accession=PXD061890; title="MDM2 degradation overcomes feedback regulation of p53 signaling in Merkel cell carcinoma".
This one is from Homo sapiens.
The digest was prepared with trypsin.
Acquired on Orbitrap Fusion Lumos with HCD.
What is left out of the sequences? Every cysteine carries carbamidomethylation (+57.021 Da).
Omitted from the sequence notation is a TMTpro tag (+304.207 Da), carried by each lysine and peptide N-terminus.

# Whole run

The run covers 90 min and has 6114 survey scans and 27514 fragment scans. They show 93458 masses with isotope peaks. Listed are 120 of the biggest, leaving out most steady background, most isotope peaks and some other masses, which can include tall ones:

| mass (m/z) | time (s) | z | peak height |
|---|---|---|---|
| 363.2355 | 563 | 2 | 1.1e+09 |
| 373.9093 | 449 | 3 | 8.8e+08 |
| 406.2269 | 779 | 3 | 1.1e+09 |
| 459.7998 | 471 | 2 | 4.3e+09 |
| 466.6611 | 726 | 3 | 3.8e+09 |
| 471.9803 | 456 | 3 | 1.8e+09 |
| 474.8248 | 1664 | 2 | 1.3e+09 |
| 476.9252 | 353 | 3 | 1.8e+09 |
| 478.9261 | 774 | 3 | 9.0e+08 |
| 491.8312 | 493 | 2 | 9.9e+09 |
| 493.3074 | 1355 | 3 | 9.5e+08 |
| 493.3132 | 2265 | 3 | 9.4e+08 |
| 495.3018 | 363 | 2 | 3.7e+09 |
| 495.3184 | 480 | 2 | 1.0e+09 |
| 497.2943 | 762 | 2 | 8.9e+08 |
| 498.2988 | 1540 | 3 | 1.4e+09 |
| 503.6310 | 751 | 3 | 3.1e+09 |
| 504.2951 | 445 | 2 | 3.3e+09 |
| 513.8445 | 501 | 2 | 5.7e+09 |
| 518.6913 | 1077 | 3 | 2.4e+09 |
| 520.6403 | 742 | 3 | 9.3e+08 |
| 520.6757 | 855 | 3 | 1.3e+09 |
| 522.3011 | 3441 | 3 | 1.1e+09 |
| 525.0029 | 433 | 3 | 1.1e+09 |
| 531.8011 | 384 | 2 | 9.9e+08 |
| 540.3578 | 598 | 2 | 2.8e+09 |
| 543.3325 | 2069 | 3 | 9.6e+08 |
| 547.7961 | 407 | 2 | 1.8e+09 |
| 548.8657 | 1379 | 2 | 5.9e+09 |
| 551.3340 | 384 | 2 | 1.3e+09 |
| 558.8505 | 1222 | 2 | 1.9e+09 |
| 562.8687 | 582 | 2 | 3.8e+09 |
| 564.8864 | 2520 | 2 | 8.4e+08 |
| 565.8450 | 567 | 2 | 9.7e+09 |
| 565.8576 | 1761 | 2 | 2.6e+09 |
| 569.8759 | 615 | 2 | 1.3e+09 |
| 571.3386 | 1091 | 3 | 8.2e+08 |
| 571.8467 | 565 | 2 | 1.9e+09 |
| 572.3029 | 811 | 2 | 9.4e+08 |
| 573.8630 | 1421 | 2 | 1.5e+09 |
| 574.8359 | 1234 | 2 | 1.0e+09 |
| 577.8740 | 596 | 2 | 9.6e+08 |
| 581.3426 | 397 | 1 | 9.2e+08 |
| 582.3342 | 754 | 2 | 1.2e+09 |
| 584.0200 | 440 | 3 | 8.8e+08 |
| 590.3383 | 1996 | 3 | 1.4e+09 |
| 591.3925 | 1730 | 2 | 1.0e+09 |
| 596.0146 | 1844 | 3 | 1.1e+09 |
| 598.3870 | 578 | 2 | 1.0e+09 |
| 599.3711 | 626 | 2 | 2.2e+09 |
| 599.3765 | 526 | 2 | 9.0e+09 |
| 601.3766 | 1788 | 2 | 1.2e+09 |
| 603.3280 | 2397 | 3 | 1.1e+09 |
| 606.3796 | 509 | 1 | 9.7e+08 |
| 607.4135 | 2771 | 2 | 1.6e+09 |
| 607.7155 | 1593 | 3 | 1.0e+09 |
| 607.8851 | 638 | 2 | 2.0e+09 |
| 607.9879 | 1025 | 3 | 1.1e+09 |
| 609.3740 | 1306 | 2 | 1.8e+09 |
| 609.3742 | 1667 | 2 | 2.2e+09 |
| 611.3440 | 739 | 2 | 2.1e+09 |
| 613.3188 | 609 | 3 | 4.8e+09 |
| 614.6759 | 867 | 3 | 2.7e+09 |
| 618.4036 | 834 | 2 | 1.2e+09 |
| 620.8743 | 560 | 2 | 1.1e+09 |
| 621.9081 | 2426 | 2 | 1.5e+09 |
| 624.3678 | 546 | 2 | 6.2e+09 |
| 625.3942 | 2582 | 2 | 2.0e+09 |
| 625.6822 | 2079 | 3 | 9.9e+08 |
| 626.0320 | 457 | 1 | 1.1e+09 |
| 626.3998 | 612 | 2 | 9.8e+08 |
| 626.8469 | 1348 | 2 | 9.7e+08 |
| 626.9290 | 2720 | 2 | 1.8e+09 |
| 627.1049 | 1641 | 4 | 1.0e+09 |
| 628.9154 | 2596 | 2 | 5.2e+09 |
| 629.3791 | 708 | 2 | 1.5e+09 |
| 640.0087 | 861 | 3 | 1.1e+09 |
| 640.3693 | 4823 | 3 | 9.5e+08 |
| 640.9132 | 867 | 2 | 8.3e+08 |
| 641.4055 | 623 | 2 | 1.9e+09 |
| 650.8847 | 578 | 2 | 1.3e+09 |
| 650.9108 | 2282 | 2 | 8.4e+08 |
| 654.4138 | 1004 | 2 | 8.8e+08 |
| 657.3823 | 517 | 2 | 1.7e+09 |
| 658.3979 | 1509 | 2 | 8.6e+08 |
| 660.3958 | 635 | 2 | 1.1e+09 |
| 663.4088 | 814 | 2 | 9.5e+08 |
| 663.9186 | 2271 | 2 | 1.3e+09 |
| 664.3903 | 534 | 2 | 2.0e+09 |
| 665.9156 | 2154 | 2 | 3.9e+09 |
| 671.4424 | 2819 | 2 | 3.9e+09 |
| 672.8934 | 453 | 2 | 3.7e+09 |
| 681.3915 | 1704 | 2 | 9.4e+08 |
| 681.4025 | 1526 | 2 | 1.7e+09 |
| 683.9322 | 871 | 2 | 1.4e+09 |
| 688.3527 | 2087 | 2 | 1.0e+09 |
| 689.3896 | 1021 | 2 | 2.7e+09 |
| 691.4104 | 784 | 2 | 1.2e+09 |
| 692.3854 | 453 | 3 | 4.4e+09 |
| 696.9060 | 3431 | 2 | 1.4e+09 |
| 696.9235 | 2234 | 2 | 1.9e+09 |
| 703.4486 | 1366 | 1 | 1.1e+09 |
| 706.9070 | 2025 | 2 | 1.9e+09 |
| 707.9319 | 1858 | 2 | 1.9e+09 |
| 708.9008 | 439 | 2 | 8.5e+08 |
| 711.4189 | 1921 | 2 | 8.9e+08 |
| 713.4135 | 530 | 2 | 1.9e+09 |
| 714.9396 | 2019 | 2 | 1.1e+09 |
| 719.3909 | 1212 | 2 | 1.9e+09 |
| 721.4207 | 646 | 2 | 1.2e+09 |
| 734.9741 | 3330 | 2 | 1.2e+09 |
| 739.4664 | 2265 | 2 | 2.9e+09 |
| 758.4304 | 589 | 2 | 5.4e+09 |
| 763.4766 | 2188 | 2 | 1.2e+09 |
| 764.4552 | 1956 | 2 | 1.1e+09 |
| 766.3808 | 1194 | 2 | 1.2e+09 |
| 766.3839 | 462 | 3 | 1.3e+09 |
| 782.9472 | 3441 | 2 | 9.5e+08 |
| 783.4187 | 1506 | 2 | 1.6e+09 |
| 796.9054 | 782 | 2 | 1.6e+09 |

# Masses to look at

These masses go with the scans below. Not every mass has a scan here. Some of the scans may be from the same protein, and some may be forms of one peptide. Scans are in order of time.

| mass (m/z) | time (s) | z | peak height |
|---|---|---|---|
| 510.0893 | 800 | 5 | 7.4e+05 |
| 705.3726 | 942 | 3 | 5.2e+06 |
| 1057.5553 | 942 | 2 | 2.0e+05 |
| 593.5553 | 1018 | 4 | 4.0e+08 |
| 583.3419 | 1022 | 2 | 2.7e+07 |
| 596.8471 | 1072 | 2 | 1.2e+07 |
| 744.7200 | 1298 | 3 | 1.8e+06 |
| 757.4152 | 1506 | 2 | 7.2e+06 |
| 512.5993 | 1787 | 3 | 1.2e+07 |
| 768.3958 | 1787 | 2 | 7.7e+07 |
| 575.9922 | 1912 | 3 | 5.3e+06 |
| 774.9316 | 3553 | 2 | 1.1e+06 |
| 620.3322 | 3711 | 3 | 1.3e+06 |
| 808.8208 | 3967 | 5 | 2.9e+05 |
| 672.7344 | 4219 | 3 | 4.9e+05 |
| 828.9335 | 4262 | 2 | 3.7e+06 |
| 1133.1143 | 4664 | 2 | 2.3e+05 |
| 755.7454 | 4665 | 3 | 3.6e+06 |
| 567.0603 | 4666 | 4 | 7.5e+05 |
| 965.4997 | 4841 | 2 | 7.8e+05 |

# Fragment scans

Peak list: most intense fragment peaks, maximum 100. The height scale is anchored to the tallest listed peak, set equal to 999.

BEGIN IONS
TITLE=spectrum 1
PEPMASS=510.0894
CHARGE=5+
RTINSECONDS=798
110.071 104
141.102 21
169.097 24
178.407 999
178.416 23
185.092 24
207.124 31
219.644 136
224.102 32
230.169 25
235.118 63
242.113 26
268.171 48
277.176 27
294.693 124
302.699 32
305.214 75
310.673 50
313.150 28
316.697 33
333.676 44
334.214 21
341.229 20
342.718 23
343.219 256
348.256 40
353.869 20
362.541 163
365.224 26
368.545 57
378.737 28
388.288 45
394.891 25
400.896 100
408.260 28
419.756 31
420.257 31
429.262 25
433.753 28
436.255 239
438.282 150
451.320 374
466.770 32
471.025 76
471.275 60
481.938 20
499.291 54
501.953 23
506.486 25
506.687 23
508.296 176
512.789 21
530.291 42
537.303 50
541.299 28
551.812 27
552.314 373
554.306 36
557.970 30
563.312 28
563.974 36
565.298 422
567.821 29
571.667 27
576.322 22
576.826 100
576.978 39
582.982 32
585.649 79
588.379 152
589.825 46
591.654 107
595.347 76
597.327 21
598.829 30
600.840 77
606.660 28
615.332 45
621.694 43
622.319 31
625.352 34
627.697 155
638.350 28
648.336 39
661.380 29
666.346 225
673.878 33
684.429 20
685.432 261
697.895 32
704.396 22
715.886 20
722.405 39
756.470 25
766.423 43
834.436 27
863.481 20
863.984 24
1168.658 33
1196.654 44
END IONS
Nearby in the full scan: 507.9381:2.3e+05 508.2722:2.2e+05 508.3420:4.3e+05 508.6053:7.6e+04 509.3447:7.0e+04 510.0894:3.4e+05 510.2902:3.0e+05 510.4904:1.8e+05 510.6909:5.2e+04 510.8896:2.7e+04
Assigned peaks: 451.32: y1 +K | 588.38: y2 +H | 294.69: y2^2 | 685.43: y3 +P | 343.22: y3^2 | 756.47: y4 +A | 378.74: y4^2 | 429.26: y5^2 +T | 508.30: y7^2 +GT | 576.83: y8^2 +H | 625.35: y9^2 +P | 673.88: y10^2 +P | 722.41: y11^2 +P | 481.94: y11^3 | 571.67: y13^3 +IR | 595.35: y14^3 +A | 627.70: y15^3 +P | 661.38: y16^3 +T | 704.40: y17^3 +E | 436.26: b1 +M | 565.30: b2 +E | 666.35: b3 +T | 834.44: b5 +PA | 552.31: b7^2 +IR | 600.84: b8^2 +P | 697.90: b10^2 +PP | 766.42: b11^2 +H | 530.29: b12^3 +G | 563.97: b13^3 +T | 420.26: y5-H2O^2 | 471.28: y6-NH3^2 | 499.29: y7-H2O^2 | 567.82: y8-H2O^2 | 648.34: b3-H2O | 408.26: a1 | 537.30: a2 | 638.35: a3 | 506.49: prec-H2O^5 | 506.69: prec-NH3^5 | 141.10: internal PA-CO | 169.10: internal PA | 207.12: internal PH-CO | 235.12: internal PH | 341.23: internal AIR | 438.28: internal PAIR | 110.07: imm H | 305.21: cleaved tag
Proposed sequence: METPAIRPPPHGTTAPHK (confidence 99%)

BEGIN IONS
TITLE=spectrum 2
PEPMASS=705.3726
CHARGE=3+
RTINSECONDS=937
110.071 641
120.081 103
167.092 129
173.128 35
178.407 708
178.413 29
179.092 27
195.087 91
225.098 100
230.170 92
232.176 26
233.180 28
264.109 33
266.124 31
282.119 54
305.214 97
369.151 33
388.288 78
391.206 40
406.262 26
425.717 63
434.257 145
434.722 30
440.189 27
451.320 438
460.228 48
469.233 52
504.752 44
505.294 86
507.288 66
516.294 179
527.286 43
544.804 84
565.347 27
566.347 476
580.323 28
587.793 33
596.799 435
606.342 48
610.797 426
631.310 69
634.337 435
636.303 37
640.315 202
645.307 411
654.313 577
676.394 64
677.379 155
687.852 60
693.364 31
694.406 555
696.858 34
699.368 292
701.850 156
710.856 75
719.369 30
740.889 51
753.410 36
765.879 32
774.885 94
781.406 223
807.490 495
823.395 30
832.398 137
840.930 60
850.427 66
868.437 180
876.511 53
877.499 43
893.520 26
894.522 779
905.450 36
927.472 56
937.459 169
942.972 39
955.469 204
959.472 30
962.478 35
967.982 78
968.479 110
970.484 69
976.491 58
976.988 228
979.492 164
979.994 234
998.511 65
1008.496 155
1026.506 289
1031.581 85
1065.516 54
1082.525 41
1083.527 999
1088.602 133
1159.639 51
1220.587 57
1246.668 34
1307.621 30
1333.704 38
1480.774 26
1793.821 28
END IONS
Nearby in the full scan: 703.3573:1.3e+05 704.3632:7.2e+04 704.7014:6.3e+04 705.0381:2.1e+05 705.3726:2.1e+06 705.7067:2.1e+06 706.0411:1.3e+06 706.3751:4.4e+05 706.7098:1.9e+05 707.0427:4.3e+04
Assigned peaks: 451.32: y1 +K | 566.35: y2 +D | 694.41: y3 +Q | 807.49: y4 +L | 894.52: y5 +S | 1031.58: y6 +H | 516.29: y6^2 | 1088.60: y7 +G | 544.80: y7^2 | 1159.64: y8 +A | 580.32: y8^2 | 1246.67: y9 +S | 1333.70: y10 +S | 1480.77: y11 +F | 740.89: y11^2 | 840.93: y13^2 +AE | 434.26: b1 +E | 505.29: b2 +A | 634.34: b3 +E | 781.41: b4 +F | 868.44: b5 +S | 955.47: b6 +S | 1026.51: b7 +A | 1083.53: b8 +G | 1220.59: b9 +H | 610.80: b9^2 | 1307.62: b10 +S | 654.31: b10^2 | 710.86: b11^2 +L | 774.89: b12^2 +Q | 832.40: b13^2 +D | 676.39: y3-H2O | 677.38: y3-NH3 | 876.51: y5-H2O | 877.50: y5-NH3 | 507.29: y6-H2O^2 | 850.43: b5-H2O | 937.46: b6-H2O | 1008.50: b7-H2O | 1065.52: b8-H2O | 645.31: b10-H2O^2 | 701.85: b11-H2O^2 | 765.88: b12-H2O^2 | 823.40: b13-H2O^2 | 406.26: a1 | 606.34: a3 | 753.41: a4 | 927.47: a6 | 998.51: a7 | 699.37: prec-H2O^3 | 167.09: internal GH-CO | 195.09: internal GH | 225.10: internal HS | 264.11: internal GHS-H2O | 266.12: internal AGH | 282.12: internal GHS | 110.07: imm H | 120.08: imm F | 305.21: cleaved tag
Proposed sequence: EAEFSSAGHSLQDK (confidence 99%)

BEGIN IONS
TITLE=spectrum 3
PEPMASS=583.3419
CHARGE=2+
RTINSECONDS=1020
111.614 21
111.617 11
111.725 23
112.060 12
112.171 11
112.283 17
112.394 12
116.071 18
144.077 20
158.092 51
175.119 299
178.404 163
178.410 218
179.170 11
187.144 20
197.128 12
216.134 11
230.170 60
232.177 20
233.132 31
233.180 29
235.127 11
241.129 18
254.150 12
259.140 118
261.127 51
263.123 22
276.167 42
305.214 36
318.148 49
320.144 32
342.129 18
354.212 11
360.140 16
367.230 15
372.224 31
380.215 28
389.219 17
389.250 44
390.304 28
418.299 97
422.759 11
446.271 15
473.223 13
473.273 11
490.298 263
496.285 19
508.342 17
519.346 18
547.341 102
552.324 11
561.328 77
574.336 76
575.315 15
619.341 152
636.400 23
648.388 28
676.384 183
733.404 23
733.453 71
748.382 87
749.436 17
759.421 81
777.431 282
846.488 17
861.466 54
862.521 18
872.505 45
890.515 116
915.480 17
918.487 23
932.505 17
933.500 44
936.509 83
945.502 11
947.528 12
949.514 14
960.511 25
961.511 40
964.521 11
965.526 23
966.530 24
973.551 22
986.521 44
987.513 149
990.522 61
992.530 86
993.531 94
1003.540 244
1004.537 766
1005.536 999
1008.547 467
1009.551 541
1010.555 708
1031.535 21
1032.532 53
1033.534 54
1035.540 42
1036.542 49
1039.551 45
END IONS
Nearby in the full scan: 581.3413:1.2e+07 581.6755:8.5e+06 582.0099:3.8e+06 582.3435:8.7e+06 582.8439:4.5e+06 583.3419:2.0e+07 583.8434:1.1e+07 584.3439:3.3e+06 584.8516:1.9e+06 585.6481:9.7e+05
Assigned peaks: 175.12: y1 +R | 276.17: y2 +T | 389.25: y3 +L | 490.30: y4 +T | 619.34: y5 +E | 748.38: y6 +E | 418.30: b1 +L | 547.34: b2 +E | 676.38: b3 +E | 777.43: b4 +T | 890.52: b5 +L | 158.09: y1-NH3 | 259.14: y2-NH3 | 372.22: y3-NH3 | 473.27: y4-NH3 | 759.42: b4-H2O | 872.51: b5-H2O | 973.55: b6-H2O | 390.30: a1 | 519.35: a2 | 648.39: a3 | 749.44: a4 | 862.52: a5 | 574.34: prec-H2O^2 | 342.13: internal EET-H2O | 360.14: internal EET | 473.22: internal EETL | 305.21: cleaved tag
Proposed sequence: LEETLTR (confidence 99%)

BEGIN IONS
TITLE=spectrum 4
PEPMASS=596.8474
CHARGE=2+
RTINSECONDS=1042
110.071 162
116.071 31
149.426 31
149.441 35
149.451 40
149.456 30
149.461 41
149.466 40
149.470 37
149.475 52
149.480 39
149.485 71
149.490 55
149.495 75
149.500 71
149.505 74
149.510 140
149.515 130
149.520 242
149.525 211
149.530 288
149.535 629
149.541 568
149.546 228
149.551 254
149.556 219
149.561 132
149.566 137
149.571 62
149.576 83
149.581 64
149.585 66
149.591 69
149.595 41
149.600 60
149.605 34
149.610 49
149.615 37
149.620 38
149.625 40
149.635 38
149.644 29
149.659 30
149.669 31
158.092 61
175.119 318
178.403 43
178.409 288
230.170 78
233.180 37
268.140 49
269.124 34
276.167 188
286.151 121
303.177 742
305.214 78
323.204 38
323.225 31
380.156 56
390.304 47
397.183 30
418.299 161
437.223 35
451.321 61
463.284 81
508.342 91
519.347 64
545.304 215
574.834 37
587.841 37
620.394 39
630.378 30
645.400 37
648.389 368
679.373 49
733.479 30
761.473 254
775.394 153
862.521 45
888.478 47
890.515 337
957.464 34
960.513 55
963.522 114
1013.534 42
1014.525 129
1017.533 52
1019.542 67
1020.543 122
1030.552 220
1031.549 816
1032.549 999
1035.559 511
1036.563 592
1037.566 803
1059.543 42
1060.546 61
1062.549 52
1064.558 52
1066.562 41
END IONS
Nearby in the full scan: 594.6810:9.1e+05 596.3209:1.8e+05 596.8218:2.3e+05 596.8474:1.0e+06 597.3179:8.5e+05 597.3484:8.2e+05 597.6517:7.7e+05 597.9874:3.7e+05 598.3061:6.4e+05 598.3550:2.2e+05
Assigned peaks: 175.12: y1 +R | 303.18: y2 +Q | 545.30: y4 +LE | 775.39: y6 +TE | 418.30: b1 +L | 519.35: b2 +T | 648.39: b3 +E | 761.47: b4 +L | 890.52: b5 +E | 158.09: y1-NH3 | 286.15: y2-NH3 | 630.38: b3-H2O | 390.30: a1 | 620.39: a3 | 733.48: a4 | 862.52: a5 | 587.84: prec-H2O^2 | 305.21: cleaved tag
Proposed sequence: LTELEQR (confidence 98%)

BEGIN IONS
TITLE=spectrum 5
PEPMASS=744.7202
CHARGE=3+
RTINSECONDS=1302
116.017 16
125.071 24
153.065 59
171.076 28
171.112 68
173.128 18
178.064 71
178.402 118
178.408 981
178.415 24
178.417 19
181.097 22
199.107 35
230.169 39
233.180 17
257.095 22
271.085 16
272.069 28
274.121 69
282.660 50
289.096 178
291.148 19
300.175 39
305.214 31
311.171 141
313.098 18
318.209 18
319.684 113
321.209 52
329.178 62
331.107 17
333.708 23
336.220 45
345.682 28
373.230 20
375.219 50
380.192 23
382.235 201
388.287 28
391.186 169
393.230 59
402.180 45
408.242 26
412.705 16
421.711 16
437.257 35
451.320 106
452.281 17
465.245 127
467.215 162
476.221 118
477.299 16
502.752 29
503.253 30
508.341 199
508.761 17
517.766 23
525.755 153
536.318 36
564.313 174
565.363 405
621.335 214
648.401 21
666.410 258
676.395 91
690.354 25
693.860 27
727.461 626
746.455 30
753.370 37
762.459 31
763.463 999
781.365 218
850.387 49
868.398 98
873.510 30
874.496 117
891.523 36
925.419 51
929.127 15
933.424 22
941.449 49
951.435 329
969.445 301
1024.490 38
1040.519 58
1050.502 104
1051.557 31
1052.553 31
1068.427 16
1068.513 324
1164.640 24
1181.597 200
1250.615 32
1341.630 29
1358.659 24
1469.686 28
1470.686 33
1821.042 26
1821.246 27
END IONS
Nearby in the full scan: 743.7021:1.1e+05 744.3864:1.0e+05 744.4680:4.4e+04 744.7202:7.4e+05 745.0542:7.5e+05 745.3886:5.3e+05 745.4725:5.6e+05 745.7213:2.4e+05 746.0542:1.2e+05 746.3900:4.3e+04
Assigned peaks: 451.32: y1 +K | 508.34: y2 +G | 565.36: y3 +G | 666.41: y4 +T | 333.71: y4^2 | 763.46: y5 +P | 382.24: y5^2 | 891.52: y6 +Q | 1051.56: y7 +C | 1164.64: y8 +L | 465.25: b1 +C | 564.31: b2 +V | 621.34: b3 +G | 781.37: b4 +C | 868.40: b5 +S | 969.45: b6 +T | 1068.51: b7 +V | 1181.60: b8 +L | 1341.63: b9 +C | 1469.69: b10 +Q | 648.40: y4-H2O | 373.23: y5-H2O^2 | 873.51: y6-H2O | 874.50: y6-NH3 | 517.77: y7-NH3^2 | 850.39: b5-H2O | 951.44: b6-H2O | 1050.50: b7-H2O | 536.32: a2 | 753.37: a4 | 941.45: a6 | 1040.52: a7 | 171.11: internal PT-CO | 181.10: internal PT-H2O | 199.11: internal PT | 274.12: internal LC | 289.10: internal CQ | 402.18: internal LCQ | 305.21: cleaved tag | 1052.55: y7+i | 1470.69: b10+i
Proposed sequence: CVGCSTVLCQPTGGK (confidence 99%)

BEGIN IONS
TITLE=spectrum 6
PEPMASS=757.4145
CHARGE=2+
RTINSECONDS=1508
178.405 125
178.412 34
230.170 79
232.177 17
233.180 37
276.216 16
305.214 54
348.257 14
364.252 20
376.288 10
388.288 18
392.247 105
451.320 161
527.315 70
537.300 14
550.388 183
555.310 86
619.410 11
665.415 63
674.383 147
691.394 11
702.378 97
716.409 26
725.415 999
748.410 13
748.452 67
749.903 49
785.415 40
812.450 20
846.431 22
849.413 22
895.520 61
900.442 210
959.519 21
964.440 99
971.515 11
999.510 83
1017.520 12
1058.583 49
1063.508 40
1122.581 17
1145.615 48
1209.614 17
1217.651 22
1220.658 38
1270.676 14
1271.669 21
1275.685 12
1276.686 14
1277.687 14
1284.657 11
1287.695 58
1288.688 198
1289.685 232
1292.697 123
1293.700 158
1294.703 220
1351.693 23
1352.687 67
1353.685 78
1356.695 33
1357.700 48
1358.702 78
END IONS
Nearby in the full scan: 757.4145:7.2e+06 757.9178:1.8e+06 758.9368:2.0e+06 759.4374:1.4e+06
Assigned peaks: 451.32: y1 +K | 550.39: y2 +V | 665.42: y3 +D | 812.45: y4 +M[Oxidation] | 959.52: y5 +F | 1122.58: y6 +Y | 392.25: b1 +S | 555.31: b2 +Y | 702.38: b3 +F | 849.41: b4 +M[Oxidation] | 964.44: b5 +D | 1063.51: b6 +V | 748.45: y4-CH4SO | 895.52: y5-CH4SO | 1058.58: y6-CH4SO | 537.30: b2-H2O | 785.42: b4-CH4SO | 900.44: b5-CH4SO | 999.51: b6-CH4SO | 364.25: a1 | 527.32: a2 | 674.38: a3 | 725.42: prec-CH4SO^2 | 748.41: prec-H2O^2 | 305.21: cleaved tag
Proposed sequence: SYFM[Oxidation]DVK (confidence 99%)

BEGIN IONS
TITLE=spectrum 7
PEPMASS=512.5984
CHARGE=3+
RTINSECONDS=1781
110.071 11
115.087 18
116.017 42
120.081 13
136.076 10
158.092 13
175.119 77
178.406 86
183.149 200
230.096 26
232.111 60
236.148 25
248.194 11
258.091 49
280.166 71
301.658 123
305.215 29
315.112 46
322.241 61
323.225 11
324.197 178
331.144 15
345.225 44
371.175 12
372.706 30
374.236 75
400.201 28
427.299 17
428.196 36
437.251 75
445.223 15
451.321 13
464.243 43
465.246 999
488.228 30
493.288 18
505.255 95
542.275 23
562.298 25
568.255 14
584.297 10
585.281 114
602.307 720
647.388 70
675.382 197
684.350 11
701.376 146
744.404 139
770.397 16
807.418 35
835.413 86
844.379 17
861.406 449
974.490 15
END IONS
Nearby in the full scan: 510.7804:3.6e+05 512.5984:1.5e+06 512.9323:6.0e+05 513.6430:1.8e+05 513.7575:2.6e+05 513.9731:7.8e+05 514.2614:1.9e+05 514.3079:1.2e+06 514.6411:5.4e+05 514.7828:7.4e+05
Assigned peaks: 175.12: y1 +R | 345.23: y3 +GL | 505.26: y4 +C | 602.31: y5 +P | 301.66: y5^2 | 701.38: y6 +V | 861.41: y7 +C | 974.49: y8 +I | 465.25: b1 +C | 562.30: b2 +P | 675.38: b3 +I | 835.41: b4 +C | 158.09: y1-NH3 | 488.23: y4-NH3 | 585.28: y5-NH3 | 684.35: y6-NH3 | 844.38: y7-NH3 | 437.25: a1 | 647.39: a3 | 807.42: a4 | 230.10: internal PC-CO | 258.09: internal PC | 315.11: internal PCG | 331.14: internal CGL | 371.18: internal PIC | 428.20: internal PCGL | 305.22: cleaved tag
Proposed sequence: CPICVPCGLR (confidence 99%)

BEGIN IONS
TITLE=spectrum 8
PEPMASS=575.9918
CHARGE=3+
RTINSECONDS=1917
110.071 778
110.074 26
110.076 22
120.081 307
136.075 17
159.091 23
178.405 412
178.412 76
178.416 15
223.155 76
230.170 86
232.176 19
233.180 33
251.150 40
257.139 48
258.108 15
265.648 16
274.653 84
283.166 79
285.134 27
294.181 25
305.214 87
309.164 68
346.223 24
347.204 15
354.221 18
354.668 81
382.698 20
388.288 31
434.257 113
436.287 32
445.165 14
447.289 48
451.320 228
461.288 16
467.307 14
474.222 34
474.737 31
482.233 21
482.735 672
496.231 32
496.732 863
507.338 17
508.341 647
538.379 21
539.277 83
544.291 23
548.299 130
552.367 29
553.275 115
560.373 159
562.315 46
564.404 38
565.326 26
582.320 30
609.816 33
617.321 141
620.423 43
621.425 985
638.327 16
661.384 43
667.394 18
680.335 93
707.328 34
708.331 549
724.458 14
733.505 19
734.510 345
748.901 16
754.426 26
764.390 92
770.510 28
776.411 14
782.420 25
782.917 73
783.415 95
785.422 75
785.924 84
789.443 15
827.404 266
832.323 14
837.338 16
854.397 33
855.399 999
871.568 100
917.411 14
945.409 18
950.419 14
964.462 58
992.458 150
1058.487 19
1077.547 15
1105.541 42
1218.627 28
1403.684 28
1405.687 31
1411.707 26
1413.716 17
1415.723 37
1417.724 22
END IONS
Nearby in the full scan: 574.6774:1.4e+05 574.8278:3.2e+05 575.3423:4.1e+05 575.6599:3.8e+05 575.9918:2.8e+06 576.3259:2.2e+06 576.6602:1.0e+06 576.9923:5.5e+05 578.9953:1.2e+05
Assigned peaks: 451.32: y1 +K | 508.34: y2 +G | 621.43: y3 +L | 734.51: y4 +I | 871.57: y5 +H | 436.29: y5^2 | 434.26: b1 +E | 548.30: b2 +N | 708.33: b3 +C | 855.40: b4 +F | 992.46: b5 +H | 496.73: b5^2 | 1105.54: b6 +I | 553.28: b6^2 | 1218.63: b7 +L | 609.82: b7^2 | 638.33: b8^2 +G | 680.34: a3 | 827.40: a4 | 964.46: a5 | 1077.55: a6 | 223.16: internal HI-CO | 251.15: internal HI | 257.14: internal FH-CO | 285.13: internal FH | 445.17: internal CFH | 110.07: imm H | 120.08: imm F | 305.21: cleaved tag
Proposed sequence: ENCFHILGK (confidence 99%)

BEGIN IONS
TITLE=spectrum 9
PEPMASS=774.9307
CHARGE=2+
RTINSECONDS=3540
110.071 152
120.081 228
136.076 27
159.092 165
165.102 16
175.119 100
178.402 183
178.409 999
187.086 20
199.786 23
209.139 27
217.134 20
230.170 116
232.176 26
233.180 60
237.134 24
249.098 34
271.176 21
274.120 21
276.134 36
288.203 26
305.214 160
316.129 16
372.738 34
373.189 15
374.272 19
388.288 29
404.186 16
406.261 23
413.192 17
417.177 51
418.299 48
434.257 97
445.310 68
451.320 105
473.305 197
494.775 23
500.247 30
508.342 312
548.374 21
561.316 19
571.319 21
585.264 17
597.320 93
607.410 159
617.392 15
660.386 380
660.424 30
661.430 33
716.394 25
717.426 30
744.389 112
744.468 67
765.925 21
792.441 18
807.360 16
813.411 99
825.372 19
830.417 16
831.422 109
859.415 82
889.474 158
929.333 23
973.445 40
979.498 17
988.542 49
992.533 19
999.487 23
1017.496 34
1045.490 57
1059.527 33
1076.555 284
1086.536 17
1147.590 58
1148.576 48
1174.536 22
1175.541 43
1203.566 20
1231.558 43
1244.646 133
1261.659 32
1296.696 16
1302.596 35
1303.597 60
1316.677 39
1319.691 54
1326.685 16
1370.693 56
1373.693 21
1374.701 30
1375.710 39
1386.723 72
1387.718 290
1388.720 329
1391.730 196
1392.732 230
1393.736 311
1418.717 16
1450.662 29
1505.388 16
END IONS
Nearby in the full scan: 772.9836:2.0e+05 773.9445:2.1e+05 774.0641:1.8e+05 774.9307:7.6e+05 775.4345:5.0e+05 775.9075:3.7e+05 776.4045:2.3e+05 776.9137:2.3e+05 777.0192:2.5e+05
Assigned peaks: 175.12: y1 +R | 288.20: y2 +L | 561.32: y4 +CL | 660.39: y5 +V | 979.50: y8 +FGD | 1076.56: y9 +P | 1147.59: y10 +A | 473.31: b2 +PA | 717.43: b4 +PF | 889.47: b6 +GD | 988.54: b7 +V | 1148.58: b8 +C | 1261.66: b9 +L | 271.18: y2-NH3 | 1059.53: y9-NH3 | 374.27: a1 | 445.31: a2 | 765.93: prec-H2O^2 | 373.19: internal VCL | 417.18: internal PFGD | 120.08: imm F | 305.21: cleaved tag
Proposed sequence: PAPFGDVCLLR (confidence 99%)

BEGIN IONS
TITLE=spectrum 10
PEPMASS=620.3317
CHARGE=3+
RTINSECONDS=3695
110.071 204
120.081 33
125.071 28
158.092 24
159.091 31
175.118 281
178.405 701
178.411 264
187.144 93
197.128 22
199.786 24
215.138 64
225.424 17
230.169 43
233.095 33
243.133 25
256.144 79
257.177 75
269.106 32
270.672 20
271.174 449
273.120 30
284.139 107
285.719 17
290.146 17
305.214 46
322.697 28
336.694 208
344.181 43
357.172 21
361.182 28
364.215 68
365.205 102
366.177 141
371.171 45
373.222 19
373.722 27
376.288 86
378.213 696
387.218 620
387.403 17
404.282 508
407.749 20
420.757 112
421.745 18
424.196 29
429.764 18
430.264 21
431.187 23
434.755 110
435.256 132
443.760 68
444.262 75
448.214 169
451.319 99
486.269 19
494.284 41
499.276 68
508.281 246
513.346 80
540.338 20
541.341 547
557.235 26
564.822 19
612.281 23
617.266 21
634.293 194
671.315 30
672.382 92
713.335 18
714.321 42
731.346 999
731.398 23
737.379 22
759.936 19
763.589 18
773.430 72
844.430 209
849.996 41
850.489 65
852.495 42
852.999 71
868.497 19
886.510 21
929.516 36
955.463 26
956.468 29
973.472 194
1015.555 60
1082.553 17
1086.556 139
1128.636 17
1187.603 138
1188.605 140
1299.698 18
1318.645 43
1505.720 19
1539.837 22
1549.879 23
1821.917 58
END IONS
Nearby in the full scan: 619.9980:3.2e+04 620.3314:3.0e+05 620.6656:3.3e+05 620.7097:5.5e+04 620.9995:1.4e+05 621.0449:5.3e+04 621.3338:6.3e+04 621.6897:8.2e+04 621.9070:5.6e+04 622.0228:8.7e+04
Assigned peaks: 175.12: y1 +R | 290.15: y2 +D | 361.18: y3 +A | 448.21: y4 +S | 634.29: y5 +W | 731.35: y6 +P | 366.18: y6^2 | 844.43: y7 +L | 973.47: y8 +E | 1086.56: y9 +L | 1187.60: y10 +T | 1318.65: y11 +M | 404.28: b1 +V | 541.34: b2 +H | 271.17: b2^2 | 672.38: b3 +M | 336.69: b3^2 | 773.43: b4 +T | 387.22: b4^2 | 886.51: b5 +L | 443.76: b5^2 | 1015.56: b6 +E | 508.28: b6^2 | 1128.64: b7 +L | 564.82: b7^2 | 158.09: y1-NH3 | 273.12: y2-NH3 | 431.19: y4-NH3 | 617.27: y5-NH3 | 713.34: y6-H2O | 714.32: y6-NH3 | 357.17: y6-H2O^2 | 955.46: y8-H2O | 378.21: b4-H2O^2 | 868.50: b5-H2O | 434.76: b5-H2O^2 | 499.28: b6-H2O^2 | 376.29: a1 | 513.35: a2 | 187.14: internal TL-CO | 197.13: internal TL-H2O | 215.14: internal TL | 233.10: internal MT | 243.13: internal LE | 256.14: internal PW-CO | 269.11: internal HM | 284.14: internal PW | 344.18: internal TLE | 371.17: internal PWS | 557.24: internal PWSAD | 110.07: imm H | 159.09: imm W | 305.21: cleaved tag | 444.26: b5^2+i | 956.47: y8-H2O+i | 1188.61: y10+i
Proposed sequence: VHMTLELPWSADR (confidence 99%)

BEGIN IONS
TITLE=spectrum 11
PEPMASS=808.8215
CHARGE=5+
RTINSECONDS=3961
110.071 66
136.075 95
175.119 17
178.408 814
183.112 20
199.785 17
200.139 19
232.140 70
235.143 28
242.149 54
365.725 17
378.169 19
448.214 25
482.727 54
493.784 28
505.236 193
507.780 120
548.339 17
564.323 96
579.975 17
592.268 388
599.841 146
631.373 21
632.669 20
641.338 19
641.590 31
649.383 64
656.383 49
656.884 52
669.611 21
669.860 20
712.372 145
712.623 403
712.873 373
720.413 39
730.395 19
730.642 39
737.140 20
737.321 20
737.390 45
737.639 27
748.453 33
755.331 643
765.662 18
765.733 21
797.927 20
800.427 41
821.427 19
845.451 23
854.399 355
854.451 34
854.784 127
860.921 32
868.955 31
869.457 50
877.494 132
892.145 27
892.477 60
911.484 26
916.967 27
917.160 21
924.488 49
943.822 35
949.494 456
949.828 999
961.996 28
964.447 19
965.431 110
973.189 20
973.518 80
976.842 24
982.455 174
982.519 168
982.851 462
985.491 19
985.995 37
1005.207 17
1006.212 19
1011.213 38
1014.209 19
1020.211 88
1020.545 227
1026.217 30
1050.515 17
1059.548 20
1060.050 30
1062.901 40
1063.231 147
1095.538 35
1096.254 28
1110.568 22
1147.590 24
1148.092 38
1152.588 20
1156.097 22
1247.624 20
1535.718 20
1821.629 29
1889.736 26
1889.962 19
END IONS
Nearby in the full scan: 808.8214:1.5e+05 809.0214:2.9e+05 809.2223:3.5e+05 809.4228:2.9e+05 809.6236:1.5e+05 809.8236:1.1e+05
Assigned peaks: 175.12: y1 +R | 232.14: y2 +G | 448.21: y4 +SE | 505.24: y5 +G | 592.27: y6 +S | 755.33: y7 +Y | 378.17: y7^2 | 854.40: y8 +V | 982.46: y9 +Q | 1095.54: y10 +L | 1059.55: y20^2 | 1152.59: y21^2 +W | 548.34: b3 +AAT | 649.38: b4 +T | 748.45: b5 +V | 877.49: b6 +E | 507.78: b7^2 +H | 564.32: b8^2 +L | 599.84: b9^2 +A | 656.38: b10^2 +I | 720.41: b11^2 +Q | 800.43: b12^2 +C | 868.96: b13^2 +H | 962.00: b14^2 +W | 1147.59: b17^2 +SQR | 821.43: b19^3 +PA | 854.45: b20^3 +V | 892.15: b21^3 +I | 949.49: b23^3 +GD | 982.52: b24^3 +V | 1020.21: b25^3 +L | 1062.90: b26^3 +Q | 737.32: y7-H2O | 964.45: y9-H2O | 965.43: y9-NH3 | 482.73: y9-H2O^2 | 631.37: b4-H2O | 242.15: internal IQ | 110.07: imm H | 136.08: imm Y | 656.88: b10^2+i | 869.46: b13^2+i | 892.48: b21^3+i | 949.83: b23^3+i | 982.85: b24^3+i | 1020.55: b25^3+i | 1060.05: y20^2+i | 1063.23: b26^3+i | 1148.09: b17^2+i
Proposed sequence: AATTVEHLAIQCHWSQRPAVIGDVLQVYSGSEGR (confidence 99%)

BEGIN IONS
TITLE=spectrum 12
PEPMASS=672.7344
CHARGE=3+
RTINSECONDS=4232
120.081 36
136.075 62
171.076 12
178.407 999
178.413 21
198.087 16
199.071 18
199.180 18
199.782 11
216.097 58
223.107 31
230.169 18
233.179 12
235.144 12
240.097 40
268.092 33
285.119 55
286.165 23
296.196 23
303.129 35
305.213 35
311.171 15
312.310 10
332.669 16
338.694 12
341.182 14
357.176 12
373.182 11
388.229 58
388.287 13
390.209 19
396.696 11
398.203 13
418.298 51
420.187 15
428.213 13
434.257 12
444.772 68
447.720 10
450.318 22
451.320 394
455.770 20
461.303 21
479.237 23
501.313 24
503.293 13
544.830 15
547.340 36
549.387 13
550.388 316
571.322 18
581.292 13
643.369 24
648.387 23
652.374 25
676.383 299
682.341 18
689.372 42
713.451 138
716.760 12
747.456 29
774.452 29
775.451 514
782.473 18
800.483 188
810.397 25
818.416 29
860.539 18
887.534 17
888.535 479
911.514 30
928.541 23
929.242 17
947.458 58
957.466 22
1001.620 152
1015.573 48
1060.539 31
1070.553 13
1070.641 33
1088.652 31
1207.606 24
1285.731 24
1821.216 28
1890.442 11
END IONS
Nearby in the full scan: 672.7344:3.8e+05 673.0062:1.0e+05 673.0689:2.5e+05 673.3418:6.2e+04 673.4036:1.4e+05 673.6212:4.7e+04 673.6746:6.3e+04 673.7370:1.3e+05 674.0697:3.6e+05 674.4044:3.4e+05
Assigned peaks: 451.32: y1 +K | 550.39: y2 +V | 713.45: y3 +Y | 800.48: y4 +S | 928.54: y5 +Q | 1015.57: y6 +S | 418.30: b1 +I | 547.34: b2 +E | 676.38: b3 +E | 775.45: b4 +V | 888.54: b5 +L | 1001.62: b6 +L | 1088.65: b7 +S | 782.47: y4-H2O | 911.51: y5-NH3 | 455.77: y5-H2O^2 | 1070.64: b7-H2O | 1285.73: b9-H2O | 648.39: a3 | 747.46: a4 | 860.54: a5 | 198.09: internal SQ-H2O | 216.10: internal SQ | 285.12: internal SQS-H2O | 303.13: internal SQS | 136.08: imm Y | 305.21: cleaved tag
Proposed sequence: IEEVLLSQSYVK (confidence 99%)

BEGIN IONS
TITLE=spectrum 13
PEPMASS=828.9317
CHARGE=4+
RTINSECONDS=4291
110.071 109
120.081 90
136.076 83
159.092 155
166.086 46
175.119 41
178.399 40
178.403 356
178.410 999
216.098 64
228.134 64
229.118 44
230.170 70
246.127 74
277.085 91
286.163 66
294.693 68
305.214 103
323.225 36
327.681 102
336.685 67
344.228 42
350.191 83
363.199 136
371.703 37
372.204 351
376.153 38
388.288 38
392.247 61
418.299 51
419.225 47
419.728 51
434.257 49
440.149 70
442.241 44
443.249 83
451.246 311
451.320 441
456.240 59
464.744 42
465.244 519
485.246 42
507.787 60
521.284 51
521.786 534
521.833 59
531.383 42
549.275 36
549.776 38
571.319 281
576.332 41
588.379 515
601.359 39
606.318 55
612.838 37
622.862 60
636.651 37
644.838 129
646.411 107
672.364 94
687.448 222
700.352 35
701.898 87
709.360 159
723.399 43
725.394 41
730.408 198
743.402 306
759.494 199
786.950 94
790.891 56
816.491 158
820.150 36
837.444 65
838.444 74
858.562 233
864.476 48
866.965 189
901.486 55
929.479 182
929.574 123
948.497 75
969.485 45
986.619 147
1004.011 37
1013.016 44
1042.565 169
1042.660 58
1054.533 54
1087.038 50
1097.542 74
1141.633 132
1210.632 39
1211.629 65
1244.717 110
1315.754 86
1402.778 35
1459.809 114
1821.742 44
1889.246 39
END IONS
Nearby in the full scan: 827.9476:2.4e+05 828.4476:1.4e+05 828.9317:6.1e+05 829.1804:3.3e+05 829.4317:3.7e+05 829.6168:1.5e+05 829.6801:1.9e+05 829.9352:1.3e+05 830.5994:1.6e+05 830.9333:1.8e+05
Assigned peaks: 451.32: y1 +K | 588.38: y2 +H | 294.69: y2^2 | 687.45: y3 +V | 344.23: y3^2 | 816.49: y4 +E | 929.57: y5 +L | 1042.66: y6 +L | 521.83: y6^2 | 1244.72: y8 +SD | 622.86: y8^2 | 1315.75: y9 +A | 1402.78: y10 +S | 701.90: y10^2 | 1459.81: y11 +G | 730.41: y11^2 | 786.95: y12^2 +L | 866.97: y13^2 +C | 948.50: y14^2 +Y | 1013.02: y15^2 +E | 434.26: b1 +E | 571.32: b2 +H | 286.16: b2^2 | 672.36: b3 +T | 336.69: b3^2 | 743.40: b4 +A | 372.20: b4^2 | 929.48: b5 +W | 465.24: b5^2 | 1042.57: b6 +L | 521.79: b6^2 | 1141.63: b7 +V | 644.84: b8^2 +M[Oxidation] | 709.36: b9^2 +E | 790.89: b10^2 +Y | 1004.01: y15-H2O^2 | 327.68: b3-H2O^2 | 725.39: b4-H2O | 363.20: b4-H2O^2 | 456.24: b5-H2O^2 | 700.35: b9-H2O^2 | 901.49: a5 | 216.10: internal GSA | 229.12: internal DL | 277.09: internal M[Oxidation]E | 376.15: internal VM[Oxidation]E | 440.15: internal M[Oxidation]EY | 110.07: imm H | 136.08: imm Y | 159.09: imm W | 305.21: cleaved tag
Proposed sequence: EHTAWLVM[Oxidation]EYCLGSASDLLEVHK (confidence 99%)

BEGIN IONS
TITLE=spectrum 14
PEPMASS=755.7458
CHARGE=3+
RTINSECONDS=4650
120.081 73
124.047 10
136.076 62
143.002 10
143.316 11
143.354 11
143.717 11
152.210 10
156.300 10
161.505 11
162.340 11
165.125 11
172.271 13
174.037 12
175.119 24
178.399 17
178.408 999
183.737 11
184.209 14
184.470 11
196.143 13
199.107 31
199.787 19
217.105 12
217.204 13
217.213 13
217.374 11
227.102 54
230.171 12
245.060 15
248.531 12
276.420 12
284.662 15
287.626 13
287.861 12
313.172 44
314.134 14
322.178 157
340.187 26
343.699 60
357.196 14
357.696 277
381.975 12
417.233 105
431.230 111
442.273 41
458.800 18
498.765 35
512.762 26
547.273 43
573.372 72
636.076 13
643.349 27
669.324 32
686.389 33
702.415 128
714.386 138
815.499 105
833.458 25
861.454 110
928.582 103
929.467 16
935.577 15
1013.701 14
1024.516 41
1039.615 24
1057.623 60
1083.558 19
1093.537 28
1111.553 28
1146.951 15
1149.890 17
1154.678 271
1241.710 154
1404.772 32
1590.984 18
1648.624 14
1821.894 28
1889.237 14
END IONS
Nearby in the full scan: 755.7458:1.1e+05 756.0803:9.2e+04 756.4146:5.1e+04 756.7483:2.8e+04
Assigned peaks: 175.12: y1 +R | 573.37: y5 | 702.42: y6 +E | 815.50: y7 +L | 928.58: y8 +L | 1057.62: y9 +E | 1154.68: y10 +P | 1241.71: y11 +S | 1404.77: y12 +Y | 442.27: b1 +H | 643.35: b4 +GSG | 322.18: b4^2 | 714.39: b5 +A | 357.70: b5^2 | 861.45: b6 +F | 431.23: b6^2 | 1024.52: b7 +Y | 512.76: b7^2 | 1111.55: b8 +S | 669.32: b10^2 +PE | 1039.62: y9-H2O | 284.66: b3-H2O^2 | 313.17: b4-H2O^2 | 1093.54: b8-H2O | 547.27: b8-H2O^2 | 686.39: a5 | 833.46: a6 | 1083.56: a8 | 199.11: internal PE-CO | 227.10: internal PE | 314.13: internal SPE | 340.19: internal PEL | 120.08: imm F | 136.08: imm Y
Proposed sequence: HGSGAFYSPELLEALTLR (confidence 99%)

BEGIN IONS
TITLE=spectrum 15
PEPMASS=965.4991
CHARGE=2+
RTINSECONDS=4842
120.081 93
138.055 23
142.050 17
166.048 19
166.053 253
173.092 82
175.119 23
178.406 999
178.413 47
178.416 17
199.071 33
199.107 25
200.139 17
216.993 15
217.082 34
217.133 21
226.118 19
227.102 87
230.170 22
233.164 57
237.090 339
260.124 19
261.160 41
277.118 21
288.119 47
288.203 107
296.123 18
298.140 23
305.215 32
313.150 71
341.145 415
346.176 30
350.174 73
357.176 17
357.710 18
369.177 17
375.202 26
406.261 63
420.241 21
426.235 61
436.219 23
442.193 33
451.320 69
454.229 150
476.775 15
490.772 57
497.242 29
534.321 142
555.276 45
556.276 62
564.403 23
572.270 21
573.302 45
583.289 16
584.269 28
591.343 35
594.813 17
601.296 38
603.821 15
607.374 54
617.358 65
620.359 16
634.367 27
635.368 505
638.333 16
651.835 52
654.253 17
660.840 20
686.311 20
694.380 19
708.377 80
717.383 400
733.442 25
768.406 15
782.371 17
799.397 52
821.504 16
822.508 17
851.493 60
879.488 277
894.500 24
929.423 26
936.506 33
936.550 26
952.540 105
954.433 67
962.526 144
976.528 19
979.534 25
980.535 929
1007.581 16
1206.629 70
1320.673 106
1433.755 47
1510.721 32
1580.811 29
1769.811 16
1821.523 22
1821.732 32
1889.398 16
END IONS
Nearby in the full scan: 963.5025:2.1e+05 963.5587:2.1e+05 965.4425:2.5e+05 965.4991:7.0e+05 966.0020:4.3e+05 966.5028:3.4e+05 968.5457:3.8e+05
Assigned peaks: 166.05: y1 +M[Oxidation] | 237.09: y2 +A | 350.17: y3 +L | 497.24: y4 +F | 406.26: b1 +T | 534.32: b2 +Q | 635.37: b3 +T | 879.49: b5 +PF | 980.54: b6 +T | 1206.63: b8 +PE | 1320.67: b9 +N | 1433.76: b10 +L | 1580.81: b11 +F | 173.09: y2-CH4SO | 617.36: b3-H2O | 962.53: b6-H2O | 607.37: a3 | 851.49: a5 | 952.54: a6 | 199.11: internal TP | 227.10: internal PE | 233.16: internal LF-CO | 261.16: internal LF | 341.15: internal PEN | 346.18: internal TPF | 357.18: internal ENL | 375.20: internal NLF | 442.19: internal TPEN | 454.23: internal PENL | 572.27: internal PFTPE | 601.30: internal PENLF | 686.31: internal PFTPEN | 120.08: imm F | 305.22: cleaved tag
Proposed sequence: TQTPFTPENLFLAM[Oxidation] (confidence 99%)

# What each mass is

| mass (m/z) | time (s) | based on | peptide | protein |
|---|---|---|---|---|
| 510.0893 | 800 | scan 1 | METPAIRPPPHGTTAPHK | ANKRD17 |
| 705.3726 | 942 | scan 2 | EAEFSSAGHSLQDK | CEP85 |
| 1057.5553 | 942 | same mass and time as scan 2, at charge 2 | EAEFSSAGHSLQDK | CEP85 |
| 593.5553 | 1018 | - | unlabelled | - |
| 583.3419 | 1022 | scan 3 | LEETLTR | DDX50 |
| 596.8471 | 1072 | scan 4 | LTELEQR | ANKRD17 |
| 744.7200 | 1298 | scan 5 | CVGCSTVLCQPTGGK | RPS27 (or a close relative) |
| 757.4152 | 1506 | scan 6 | SYFM[Oxidation]DVK | RPS27 (or a close relative) |
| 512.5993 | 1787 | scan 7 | CPICVPCGLR | XPO5 |
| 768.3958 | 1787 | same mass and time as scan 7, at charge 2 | CPICVPCGLR | XPO5 |
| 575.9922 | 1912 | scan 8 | ENCFHILGK | XPO5 |
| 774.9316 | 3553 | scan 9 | PAPFGDVCLLR | CEP85 |
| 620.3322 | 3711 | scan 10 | VHMTLELPWSADR | SBNO1 (or a close relative) |
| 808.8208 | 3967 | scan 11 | AATTVEHLAIQCHWSQRPAVIGDVLQVYSGSEGR | DDX50 |
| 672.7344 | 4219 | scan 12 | IEEVLLSQSYVK | SBNO1 |
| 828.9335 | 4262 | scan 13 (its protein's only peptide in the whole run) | EHTAWLVM[Oxidation]EYCLGSASDLLEVHK | TAOK2 (or a close relative) (rests on one peptide) |
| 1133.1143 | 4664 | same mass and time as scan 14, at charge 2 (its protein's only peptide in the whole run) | HGSGAFYSPELLEALTLR | KTI12 (rests on one peptide) |
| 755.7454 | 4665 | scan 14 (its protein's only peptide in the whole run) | HGSGAFYSPELLEALTLR | KTI12 (rests on one peptide) |
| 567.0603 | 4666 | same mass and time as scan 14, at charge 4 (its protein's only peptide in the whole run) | HGSGAFYSPELLEALTLR | KTI12 (rests on one peptide) |
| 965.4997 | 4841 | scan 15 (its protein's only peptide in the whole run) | TQTPFTPENLFLAM[Oxidation] | PPHLN1 (rests on one peptide) |

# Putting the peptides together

- Scans 1 and 4: 2 peptides of Ankyrin repeat domain-containing protein 17 (ANKRD17, O75179). These scans cover residues 815-821 and 2173-2190 of its 2603 residues.
- Scans 2 and 9: 2 peptides of Centrosomal protein of 85 kDa (CEP85, Q6P2H3). These scans cover residues 373-383 and 541-554 of its 762 residues.
- Scans 3 and 11: 2 peptides of ATP-dependent RNA helicase DDX50 (DDX50, Q9BQ39). These scans cover residues 126-132 and 358-391 of its 737 residues.
- Scans 5 and 6: 2 peptides of Small ribosomal subunit protein eS27 (RPS27, P42677). These scans cover residues 30-36 and 56-70 of its 84 residues. Each could also come from a close relative.
- Scans 7 and 8: 2 peptides of Exportin-5 (XPO5, Q9HAV4). These scans cover residues 44-53 and 845-853 of its 1204 residues.
- Scans 10 and 12: 2 peptides of Protein strawberry notch homolog 1 (SBNO1, A3KN83). These scans cover residues 545-556 and 961-973 of its 1393 residues. 1 of the peptides could also come from a close relative.